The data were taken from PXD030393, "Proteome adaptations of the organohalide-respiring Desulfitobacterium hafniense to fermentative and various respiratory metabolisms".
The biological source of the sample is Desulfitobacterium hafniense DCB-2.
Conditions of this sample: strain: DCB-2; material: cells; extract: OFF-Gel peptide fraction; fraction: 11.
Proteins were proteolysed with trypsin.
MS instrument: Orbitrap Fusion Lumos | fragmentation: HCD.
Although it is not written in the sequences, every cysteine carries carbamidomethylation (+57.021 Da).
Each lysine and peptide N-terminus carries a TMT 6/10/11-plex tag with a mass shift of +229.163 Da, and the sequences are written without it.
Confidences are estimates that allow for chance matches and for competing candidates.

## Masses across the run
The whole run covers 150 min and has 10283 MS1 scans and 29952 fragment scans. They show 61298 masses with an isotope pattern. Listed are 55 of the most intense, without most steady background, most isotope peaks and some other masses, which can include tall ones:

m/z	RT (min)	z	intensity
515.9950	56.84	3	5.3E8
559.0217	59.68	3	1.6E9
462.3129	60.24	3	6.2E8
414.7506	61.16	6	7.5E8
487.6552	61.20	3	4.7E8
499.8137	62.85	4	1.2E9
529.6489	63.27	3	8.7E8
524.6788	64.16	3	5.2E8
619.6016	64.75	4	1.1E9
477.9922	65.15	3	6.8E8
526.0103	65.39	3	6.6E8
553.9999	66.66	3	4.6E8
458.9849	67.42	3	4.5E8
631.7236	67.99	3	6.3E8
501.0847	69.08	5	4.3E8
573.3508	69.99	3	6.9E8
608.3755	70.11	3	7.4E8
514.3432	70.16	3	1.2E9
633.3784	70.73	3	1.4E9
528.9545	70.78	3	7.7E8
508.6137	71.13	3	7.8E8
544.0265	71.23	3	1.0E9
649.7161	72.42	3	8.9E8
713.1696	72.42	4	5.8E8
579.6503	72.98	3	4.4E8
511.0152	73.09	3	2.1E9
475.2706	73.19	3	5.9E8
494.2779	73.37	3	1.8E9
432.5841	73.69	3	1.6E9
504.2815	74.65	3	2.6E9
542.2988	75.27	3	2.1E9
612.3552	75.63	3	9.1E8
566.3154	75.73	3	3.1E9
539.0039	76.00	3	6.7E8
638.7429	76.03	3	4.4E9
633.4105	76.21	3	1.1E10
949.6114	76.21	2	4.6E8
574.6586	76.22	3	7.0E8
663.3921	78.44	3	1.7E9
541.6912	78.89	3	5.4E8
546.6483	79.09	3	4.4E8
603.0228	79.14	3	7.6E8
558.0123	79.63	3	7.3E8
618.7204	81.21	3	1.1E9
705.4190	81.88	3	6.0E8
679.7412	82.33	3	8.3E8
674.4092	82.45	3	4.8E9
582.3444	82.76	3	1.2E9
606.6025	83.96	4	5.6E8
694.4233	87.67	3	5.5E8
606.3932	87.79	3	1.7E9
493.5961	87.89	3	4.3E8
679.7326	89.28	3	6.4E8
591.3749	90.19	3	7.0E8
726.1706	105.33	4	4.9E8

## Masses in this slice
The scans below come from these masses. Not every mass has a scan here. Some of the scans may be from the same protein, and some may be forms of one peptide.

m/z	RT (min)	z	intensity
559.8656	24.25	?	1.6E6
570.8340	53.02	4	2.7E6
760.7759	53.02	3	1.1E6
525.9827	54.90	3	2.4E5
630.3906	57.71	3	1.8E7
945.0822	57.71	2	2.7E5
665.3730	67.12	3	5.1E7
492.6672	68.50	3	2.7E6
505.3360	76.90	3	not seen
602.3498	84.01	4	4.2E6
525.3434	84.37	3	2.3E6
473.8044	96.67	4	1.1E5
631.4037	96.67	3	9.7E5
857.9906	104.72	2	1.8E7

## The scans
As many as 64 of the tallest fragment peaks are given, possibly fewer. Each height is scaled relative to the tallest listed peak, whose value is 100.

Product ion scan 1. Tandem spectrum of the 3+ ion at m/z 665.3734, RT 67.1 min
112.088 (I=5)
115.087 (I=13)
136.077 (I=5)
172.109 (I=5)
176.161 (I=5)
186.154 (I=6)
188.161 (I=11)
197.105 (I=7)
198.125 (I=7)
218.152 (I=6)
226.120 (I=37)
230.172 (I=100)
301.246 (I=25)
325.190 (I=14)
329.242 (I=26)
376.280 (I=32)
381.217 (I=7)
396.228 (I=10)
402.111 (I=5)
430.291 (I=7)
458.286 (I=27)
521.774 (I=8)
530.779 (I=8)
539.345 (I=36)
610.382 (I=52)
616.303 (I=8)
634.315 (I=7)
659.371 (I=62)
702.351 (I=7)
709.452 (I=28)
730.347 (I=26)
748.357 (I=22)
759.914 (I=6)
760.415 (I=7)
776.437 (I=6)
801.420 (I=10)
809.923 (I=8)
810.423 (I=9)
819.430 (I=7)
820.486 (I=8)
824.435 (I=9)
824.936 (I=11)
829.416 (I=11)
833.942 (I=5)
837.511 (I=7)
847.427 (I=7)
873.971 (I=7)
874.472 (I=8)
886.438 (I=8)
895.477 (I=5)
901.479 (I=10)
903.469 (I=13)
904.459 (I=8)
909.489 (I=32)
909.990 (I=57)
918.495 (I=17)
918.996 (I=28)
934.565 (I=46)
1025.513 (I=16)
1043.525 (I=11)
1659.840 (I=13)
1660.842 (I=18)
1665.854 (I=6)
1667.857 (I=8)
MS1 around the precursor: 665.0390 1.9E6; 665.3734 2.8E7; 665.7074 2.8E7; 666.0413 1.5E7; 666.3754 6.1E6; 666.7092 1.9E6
Ranked matches: unknown

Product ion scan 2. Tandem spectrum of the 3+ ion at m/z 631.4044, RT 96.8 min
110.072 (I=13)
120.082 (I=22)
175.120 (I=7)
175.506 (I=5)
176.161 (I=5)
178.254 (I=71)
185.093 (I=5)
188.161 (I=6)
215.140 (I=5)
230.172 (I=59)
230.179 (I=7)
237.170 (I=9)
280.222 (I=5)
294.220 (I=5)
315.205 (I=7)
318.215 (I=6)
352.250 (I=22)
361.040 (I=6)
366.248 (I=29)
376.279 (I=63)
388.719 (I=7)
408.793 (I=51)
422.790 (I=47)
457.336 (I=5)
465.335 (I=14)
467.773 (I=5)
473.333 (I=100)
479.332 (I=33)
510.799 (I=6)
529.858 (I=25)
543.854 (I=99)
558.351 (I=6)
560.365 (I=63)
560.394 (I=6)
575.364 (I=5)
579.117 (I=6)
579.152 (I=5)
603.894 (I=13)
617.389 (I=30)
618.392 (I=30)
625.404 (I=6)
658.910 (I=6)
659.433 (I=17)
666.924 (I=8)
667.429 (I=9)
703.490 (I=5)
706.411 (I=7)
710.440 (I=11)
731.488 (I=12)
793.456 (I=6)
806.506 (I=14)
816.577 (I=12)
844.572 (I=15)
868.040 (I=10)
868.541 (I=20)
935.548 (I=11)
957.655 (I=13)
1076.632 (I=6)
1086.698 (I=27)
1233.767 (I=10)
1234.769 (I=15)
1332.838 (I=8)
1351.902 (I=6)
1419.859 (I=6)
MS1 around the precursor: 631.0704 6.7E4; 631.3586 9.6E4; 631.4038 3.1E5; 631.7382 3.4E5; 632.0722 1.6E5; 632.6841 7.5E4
Ranked matches:
* KGSILEFVSPK, probability 99%
From: DNA polymerase III subunit delta (Dhaf_4316, B8FUQ1)
Explained peaks:
120.082 → imm(F)
185.093 → int(SP)
230.172 → cleaved tag
237.170 → y2^2+
294.220 → b1^2+
366.248 → b3^2+
376.279 → y1
422.790 → b4^2+
473.333 → y2
479.332 → b5^2+
543.854 → b6^2+
560.365 → y3
617.389 → b7^2+
625.404 → precursor-18^3+
659.433 → y4
666.924 → b8^2+
667.429 → b8^2+ isotope
703.490 → a3
710.440 → b9^2+
731.488 → b3
806.506 → y5
816.577 → a4
844.572 → b4
935.548 → y6
957.655 → b5
1086.698 → b6
1233.767 → b7
1234.769 → b7 isotope
1332.838 → b8

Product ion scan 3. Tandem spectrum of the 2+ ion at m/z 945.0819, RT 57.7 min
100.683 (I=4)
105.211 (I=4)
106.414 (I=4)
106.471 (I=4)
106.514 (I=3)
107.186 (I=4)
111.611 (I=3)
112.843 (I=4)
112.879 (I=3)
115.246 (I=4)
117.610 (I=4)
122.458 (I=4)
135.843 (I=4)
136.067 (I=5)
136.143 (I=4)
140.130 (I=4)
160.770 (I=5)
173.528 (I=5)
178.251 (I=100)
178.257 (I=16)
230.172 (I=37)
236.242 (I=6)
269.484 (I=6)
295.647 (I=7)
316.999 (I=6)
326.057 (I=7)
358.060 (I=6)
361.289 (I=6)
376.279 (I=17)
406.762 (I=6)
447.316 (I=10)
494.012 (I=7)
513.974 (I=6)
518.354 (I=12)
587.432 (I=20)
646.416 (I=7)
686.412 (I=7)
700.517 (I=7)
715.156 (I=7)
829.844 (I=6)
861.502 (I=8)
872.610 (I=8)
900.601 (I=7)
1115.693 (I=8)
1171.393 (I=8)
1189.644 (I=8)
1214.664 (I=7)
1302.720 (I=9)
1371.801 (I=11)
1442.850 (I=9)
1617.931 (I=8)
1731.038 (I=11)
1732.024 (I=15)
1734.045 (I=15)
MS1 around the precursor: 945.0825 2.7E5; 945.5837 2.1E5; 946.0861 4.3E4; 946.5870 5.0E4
Ranked matches:
* KLAEQSQQAAK, probability 99%
From: Methyl-accepting chemotaxis sensory transducer (Dhaf_3774, B8FRN0)
Explained peaks:
230.172 → cleaved tag
376.279 → y1
447.316 → y2
518.354 → y3
587.432 → b1
646.416 → y4
686.412 → b8^2+
700.517 → b2
861.502 → y6
872.610 → a4
900.601 → b4
1115.693 → b6
1189.644 → y9
1302.720 → y10
1371.801 → b8
1442.850 → b9

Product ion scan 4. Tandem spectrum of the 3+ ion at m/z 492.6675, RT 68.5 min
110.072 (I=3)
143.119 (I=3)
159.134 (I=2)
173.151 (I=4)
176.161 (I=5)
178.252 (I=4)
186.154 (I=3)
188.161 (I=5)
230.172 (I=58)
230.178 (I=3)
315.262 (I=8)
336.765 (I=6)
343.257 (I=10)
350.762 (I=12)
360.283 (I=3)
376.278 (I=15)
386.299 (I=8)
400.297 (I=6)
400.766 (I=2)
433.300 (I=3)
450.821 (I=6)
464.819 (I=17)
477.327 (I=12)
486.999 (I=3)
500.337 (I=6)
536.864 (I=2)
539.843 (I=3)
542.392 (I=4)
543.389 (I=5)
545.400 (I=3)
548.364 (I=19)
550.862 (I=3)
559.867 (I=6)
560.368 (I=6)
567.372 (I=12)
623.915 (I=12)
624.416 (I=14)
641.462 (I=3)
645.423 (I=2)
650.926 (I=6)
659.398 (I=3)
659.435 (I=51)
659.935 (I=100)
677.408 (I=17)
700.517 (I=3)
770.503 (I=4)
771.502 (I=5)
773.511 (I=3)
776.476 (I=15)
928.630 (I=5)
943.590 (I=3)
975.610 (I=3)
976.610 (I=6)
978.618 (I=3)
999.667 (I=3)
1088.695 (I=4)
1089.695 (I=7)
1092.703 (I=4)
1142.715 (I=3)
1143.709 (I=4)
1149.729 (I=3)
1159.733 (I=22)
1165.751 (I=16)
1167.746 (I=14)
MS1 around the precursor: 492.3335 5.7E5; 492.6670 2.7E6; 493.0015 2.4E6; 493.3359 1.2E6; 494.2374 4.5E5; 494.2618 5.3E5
Ranked matches:
* LKVEATK, probability 99%
From: ATP-dependent protease ATPase subunit HslU (hslU, B8FRG8)
Explained peaks:
230.172 → cleaved tag
315.262 → a1
343.257 → b1
350.762 → b2^2+
376.278 → y1
400.297 → b3^2+
464.819 → b4^2+
477.327 → y2
500.337 → b5^2+
548.364 → y3
550.862 → b6^2+
567.372 → y6^2+
659.398 → y4-18
677.408 → y4
700.517 → b2
776.476 → y5
928.630 → b4
999.667 → b5

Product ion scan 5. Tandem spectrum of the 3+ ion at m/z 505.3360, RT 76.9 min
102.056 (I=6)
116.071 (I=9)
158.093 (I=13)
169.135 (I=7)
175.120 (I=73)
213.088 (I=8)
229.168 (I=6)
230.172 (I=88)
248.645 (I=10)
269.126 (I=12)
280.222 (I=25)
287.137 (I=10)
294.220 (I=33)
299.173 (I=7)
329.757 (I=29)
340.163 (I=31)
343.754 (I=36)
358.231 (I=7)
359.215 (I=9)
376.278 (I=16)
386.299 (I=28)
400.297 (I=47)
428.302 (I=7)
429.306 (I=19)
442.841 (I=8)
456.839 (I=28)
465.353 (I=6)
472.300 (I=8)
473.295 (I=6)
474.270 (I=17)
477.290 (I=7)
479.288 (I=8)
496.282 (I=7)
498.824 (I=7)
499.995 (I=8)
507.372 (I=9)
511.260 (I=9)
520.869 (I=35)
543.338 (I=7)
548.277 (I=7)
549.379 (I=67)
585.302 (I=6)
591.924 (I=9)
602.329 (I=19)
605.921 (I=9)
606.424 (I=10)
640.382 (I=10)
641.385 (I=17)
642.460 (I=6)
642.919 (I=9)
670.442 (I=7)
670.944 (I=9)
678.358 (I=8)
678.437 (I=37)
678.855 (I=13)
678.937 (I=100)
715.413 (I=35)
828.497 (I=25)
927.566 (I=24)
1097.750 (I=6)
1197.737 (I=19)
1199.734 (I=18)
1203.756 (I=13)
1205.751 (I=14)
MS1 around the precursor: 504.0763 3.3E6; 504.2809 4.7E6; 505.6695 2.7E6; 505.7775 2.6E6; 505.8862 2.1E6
Ranked matches:
* KVILQGIER, probability 99%
From: Putative competence-damage inducible protein (cinA, B8G081)
Explained peaks:
102.056 → imm(E)
158.093 → y1-17
175.120 → y1
230.172 → cleaved tag
287.137 → y2-17
294.220 → b1^2+
299.173 → int(LQG)
343.754 → b2^2+
400.297 → b3^2+
456.839 → b4^2+
474.270 → y4
520.869 → b5^2+
549.379 → b6^2+
585.302 → y5-17
602.329 → y5
605.921 → b7^2+
606.424 → b7^2+ isotope
670.442 → b8^2+
670.944 → b8^2+ isotope
715.413 → y6
828.497 → y7
927.566 → y8
1097.750 → b6

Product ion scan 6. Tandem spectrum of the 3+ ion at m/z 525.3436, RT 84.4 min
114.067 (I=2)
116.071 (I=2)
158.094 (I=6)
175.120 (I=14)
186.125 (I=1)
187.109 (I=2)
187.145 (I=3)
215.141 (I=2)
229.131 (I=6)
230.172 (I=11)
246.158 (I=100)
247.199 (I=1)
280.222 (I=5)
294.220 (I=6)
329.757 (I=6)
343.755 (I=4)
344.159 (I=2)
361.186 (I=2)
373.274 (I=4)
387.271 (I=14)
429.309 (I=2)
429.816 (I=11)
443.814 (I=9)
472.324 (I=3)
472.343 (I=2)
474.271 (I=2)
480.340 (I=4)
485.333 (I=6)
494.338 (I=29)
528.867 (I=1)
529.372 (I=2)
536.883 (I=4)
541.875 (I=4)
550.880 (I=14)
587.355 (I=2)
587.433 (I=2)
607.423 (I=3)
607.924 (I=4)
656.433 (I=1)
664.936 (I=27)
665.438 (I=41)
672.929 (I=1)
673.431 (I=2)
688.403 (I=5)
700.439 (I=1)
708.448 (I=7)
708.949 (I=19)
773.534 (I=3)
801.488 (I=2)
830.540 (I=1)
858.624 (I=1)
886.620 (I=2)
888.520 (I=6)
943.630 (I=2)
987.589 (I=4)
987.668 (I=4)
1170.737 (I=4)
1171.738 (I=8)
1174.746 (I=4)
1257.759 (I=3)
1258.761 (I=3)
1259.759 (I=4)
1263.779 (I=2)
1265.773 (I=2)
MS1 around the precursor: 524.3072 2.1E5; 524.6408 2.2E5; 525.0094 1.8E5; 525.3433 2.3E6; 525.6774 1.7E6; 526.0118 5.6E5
Ranked matches:
* KVSITLIDAR, probability 99%
From: DNA gyrase subunit B (gyrB, B8FXX0)
Explained peaks:
158.094 → y1-17
175.120 → y1
187.109 → int(VS)
187.145 → int(IT-28)
215.141 → int(IT)
229.131 → y2-17
230.172 → cleaved tag
246.158 → y2
294.220 → b1^2+
343.755 → b2^2+
344.159 → y3-17
361.186 → y3
387.271 → b3^2+
443.814 → b4^2+
474.271 → y4
485.333 → b5-18^2+
494.338 → b5^2+
541.875 → b6-18^2+
550.880 → b6^2+
587.355 → y5
587.433 → b1
607.423 → b7^2+
607.924 → b7^2+ isotope
664.936 → b8^2+
665.438 → b8^2+ isotope
688.403 → y6
773.534 → b3
801.488 → y7
858.624 → a4
886.620 → b4
888.520 → y8
987.589 → y9
987.668 → b5

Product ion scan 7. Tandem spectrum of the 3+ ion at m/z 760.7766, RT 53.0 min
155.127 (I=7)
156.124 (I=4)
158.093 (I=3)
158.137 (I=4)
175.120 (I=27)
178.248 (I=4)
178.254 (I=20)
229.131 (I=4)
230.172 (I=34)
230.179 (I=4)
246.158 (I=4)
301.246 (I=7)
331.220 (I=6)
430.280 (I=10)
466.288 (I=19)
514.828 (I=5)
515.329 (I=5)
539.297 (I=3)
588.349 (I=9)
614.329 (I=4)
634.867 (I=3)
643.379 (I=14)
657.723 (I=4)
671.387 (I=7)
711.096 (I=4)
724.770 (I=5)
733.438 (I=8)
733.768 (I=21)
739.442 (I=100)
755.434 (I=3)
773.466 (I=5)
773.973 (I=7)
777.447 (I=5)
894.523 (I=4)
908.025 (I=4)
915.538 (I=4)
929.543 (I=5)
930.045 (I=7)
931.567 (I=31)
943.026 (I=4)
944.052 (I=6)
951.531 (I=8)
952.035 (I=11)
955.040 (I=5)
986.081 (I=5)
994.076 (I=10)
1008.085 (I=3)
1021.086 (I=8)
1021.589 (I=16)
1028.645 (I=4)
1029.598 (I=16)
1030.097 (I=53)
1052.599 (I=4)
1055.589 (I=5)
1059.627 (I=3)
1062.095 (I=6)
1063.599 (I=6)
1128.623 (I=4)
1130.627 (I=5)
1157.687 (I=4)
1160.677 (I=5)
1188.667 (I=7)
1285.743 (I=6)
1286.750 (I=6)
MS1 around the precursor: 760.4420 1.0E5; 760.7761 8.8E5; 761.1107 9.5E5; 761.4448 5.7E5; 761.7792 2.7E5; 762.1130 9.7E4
Ranked matches:
* TKQDQEKM(+15.99)GTALAR, probability 98%
From: Elongation factor G (fusA, B8G1W3)
Explained peaks:
158.093 → y1-17
175.120 → y1
229.131 → y2-17
230.172 → cleaved tag
246.158 → y2
331.220 → b1
430.280 → y4
466.288 → b4^2+
588.349 → y6
671.387 → y7-64
739.442 → precursor-64^3+
773.466 → b7^2+
773.973 → b7^2+ isotope
931.567 → b4
1028.645 → y8-64
1059.627 → b5
1157.687 → y9-64
1160.677 → a6
1188.667 → b6
1285.743 → y10-64
1286.750 → y10-64 isotope

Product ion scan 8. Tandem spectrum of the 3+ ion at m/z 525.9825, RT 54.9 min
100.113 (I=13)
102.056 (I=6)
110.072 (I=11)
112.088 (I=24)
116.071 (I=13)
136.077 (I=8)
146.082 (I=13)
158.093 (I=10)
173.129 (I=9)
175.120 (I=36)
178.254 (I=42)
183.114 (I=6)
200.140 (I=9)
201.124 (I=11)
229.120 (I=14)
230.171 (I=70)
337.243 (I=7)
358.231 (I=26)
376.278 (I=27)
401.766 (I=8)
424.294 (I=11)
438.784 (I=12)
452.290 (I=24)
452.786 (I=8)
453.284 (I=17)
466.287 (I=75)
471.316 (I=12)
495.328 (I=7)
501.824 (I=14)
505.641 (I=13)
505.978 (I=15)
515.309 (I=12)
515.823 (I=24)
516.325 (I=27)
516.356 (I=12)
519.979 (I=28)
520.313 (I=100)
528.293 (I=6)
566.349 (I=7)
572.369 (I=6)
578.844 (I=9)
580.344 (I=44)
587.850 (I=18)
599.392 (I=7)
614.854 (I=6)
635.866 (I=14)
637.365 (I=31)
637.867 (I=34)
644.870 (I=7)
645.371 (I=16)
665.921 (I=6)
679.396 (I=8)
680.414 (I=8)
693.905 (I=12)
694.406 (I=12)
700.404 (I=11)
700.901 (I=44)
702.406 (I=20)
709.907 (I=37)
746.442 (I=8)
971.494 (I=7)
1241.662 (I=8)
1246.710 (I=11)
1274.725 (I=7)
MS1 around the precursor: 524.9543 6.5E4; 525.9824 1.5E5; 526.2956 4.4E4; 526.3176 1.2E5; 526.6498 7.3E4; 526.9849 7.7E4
Ranked matches: no confident match

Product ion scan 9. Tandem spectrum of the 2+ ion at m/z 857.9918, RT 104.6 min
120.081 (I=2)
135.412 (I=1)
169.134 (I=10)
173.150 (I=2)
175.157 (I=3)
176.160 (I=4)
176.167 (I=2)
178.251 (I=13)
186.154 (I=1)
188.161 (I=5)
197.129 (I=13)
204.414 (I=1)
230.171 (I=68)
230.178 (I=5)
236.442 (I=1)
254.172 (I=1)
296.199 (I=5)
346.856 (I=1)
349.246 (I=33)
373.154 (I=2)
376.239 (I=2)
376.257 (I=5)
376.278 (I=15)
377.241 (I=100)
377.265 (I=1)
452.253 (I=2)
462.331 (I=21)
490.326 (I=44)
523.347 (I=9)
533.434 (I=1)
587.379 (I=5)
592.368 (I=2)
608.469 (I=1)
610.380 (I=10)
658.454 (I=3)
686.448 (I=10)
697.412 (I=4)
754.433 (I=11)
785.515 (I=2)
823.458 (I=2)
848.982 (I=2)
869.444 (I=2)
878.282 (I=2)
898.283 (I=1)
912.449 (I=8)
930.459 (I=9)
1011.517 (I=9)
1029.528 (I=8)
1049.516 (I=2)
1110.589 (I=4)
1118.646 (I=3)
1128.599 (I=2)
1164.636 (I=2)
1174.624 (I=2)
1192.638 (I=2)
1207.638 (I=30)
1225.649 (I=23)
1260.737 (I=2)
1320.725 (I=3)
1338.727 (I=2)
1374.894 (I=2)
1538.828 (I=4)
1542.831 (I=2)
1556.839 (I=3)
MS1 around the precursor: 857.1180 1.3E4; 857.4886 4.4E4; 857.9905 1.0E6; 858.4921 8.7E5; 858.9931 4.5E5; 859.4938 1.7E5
Ranked matches: no peptide assigned

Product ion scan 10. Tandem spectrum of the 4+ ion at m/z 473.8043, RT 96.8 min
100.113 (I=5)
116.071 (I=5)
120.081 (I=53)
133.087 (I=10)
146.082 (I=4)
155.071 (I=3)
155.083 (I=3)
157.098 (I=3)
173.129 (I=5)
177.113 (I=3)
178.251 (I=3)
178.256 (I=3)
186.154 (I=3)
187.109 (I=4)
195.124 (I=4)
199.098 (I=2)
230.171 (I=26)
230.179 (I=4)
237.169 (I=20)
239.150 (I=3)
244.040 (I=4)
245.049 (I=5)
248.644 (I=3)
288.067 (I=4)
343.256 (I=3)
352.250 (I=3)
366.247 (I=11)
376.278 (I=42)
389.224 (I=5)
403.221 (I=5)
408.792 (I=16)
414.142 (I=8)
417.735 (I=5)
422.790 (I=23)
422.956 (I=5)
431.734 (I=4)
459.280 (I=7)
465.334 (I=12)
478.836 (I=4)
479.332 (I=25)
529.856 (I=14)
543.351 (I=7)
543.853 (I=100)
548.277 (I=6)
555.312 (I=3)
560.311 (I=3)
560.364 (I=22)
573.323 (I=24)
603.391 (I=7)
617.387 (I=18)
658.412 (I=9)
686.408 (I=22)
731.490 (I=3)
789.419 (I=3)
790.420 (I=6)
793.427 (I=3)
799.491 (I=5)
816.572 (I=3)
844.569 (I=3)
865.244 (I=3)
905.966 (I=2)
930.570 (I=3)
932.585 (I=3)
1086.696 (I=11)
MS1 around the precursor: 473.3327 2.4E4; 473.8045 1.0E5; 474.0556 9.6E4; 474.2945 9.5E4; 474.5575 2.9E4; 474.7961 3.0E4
Same neutral mass as scan 2, in a different charge state and at about the same time. Shared peaks include scan 2's b4^2+, b5^2+, b6, b6^2+, b7^2+, y1, y2^2+ and y3.
Ranked matches:
* KGSILEFVSPK, probability 99%
From: DNA polymerase III subunit delta (Dhaf_4316, B8FUQ1)
Explained peaks:
120.081 → imm(F)
187.109 → int(VS)
230.171 → cleaved tag
237.169 → y2^2+
366.247 → b3^2+
376.278 → y1
422.790 → b4^2+
479.332 → b5^2+
543.853 → b6^2+
560.364 → y3
617.387 → b7^2+
658.412 → b8-17^2+
731.490 → b3
816.572 → a4
844.569 → b4
1086.696 → b6

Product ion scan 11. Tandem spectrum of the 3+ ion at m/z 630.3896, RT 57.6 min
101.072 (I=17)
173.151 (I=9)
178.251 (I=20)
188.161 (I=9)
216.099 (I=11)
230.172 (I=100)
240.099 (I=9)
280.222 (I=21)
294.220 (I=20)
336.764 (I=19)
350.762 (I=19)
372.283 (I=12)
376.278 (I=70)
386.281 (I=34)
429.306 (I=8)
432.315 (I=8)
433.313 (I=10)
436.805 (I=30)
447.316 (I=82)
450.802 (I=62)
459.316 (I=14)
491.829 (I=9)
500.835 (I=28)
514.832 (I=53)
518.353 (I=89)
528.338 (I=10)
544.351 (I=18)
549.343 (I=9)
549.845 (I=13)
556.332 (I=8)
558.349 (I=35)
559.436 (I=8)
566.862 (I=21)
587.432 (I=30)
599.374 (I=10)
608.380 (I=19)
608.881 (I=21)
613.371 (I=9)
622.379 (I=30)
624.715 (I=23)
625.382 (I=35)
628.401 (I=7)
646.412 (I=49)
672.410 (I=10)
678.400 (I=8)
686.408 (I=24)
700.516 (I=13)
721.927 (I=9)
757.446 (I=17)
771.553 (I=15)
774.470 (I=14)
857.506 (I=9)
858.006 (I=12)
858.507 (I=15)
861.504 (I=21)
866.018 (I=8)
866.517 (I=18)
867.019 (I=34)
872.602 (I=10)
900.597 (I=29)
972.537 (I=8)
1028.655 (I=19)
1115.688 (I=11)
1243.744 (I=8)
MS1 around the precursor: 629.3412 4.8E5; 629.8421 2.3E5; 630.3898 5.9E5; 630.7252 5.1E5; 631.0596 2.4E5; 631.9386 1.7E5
Same neutral mass as scan 3, at another charge and at about the same time. The peaks in common include scan 3's b4, b6, b8^2+, y1, y2, y3, y4 and y6.
Ranked matches:
* KLAEQSQQAAK, probability 99%
From: Methyl-accepting chemotaxis sensory transducer (Dhaf_3774, B8FRN0)
Explained peaks:
101.072 → imm(Q)
216.099 → int(QS)
230.172 → cleaved tag
294.220 → b1^2+
350.762 → b2^2+
376.278 → y1
386.281 → b3^2+
429.306 → y2-18
447.316 → y2
450.802 → b4^2+
514.832 → b5^2+
518.353 → y3
549.343 → b6-18^2+
558.349 → b6^2+
559.436 → a1
587.432 → b1
613.371 → b7-18^2+
622.379 → b7^2+
624.715 → precursor-17^3+
628.401 → y4-18
646.412 → y4
686.408 → b8^2+
700.516 → b2
721.927 → b9^2+
757.446 → b10^2+
771.553 → b3
774.470 → y5
861.504 → y6
872.602 → a4
900.597 → b4
972.537 → y7-17
1028.655 → b5
1115.688 → b6
1243.744 → b7

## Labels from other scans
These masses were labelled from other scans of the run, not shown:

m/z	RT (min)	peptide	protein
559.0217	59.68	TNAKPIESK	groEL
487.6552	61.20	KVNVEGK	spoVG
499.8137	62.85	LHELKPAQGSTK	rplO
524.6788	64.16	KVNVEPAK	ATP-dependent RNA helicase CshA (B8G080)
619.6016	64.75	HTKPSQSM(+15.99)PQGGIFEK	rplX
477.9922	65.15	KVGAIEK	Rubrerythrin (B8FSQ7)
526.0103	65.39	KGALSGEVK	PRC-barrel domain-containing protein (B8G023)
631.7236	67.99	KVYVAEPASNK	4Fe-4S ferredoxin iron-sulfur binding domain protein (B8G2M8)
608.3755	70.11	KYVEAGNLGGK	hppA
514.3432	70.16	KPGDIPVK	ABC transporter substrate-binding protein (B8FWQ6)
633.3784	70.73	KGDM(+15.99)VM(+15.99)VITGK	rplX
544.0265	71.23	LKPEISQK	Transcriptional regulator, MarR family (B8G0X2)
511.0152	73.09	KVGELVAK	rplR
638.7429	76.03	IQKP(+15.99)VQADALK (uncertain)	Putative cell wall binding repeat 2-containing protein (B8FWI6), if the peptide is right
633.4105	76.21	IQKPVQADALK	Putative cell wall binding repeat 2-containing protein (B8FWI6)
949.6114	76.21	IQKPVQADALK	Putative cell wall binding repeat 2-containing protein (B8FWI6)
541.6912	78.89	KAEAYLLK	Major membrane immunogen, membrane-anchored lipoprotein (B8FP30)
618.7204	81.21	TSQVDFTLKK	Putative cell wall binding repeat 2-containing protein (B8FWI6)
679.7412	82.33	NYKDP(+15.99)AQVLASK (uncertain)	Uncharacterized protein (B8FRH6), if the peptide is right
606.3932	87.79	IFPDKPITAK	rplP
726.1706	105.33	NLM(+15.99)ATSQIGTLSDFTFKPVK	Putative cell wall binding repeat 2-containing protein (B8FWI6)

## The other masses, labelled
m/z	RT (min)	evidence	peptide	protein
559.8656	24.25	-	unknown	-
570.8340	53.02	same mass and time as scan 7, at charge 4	TKQDQEKM(+15.99)GTALAR	fusA
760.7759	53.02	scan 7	TKQDQEKM(+15.99)GTALAR	fusA
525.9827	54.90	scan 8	unknown	-
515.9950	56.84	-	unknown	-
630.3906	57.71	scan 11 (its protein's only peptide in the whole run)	KLAEQSQQAAK	Methyl-accepting chemotaxis sensory transducer (B8FRN0) (rests on one peptide)
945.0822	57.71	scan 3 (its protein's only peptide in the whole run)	KLAEQSQQAAK	Methyl-accepting chemotaxis sensory transducer (B8FRN0) (rests on one peptide)
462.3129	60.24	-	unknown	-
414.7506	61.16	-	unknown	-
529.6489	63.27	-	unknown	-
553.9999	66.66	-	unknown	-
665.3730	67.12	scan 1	unknown	-
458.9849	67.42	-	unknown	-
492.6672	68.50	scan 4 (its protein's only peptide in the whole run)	LKVEATK	hslU (rests on one peptide)
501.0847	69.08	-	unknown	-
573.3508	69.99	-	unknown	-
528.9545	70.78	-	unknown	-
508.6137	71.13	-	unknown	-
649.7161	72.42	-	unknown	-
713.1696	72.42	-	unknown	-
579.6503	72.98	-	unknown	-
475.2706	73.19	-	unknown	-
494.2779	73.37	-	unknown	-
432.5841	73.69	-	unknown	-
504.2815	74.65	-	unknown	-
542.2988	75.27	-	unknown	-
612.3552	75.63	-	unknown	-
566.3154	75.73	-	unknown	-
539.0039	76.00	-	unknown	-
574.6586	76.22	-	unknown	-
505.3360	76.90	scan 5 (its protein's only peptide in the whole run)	KVILQGIER	cinA (rests on one peptide)
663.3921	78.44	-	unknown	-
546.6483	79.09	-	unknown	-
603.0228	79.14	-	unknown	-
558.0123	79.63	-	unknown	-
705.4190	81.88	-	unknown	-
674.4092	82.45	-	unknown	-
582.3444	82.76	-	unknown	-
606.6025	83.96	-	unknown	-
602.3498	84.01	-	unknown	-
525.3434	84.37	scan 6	KVSITLIDAR	gyrB
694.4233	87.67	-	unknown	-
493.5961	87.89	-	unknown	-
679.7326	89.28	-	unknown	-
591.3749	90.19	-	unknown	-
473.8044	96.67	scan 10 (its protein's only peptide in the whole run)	KGSILEFVSPK	DNA polymerase III subunit delta (B8FUQ1) (rests on one peptide)
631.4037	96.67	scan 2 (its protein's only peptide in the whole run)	KGSILEFVSPK	DNA polymerase III subunit delta (B8FUQ1) (rests on one peptide)
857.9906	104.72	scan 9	unknown	-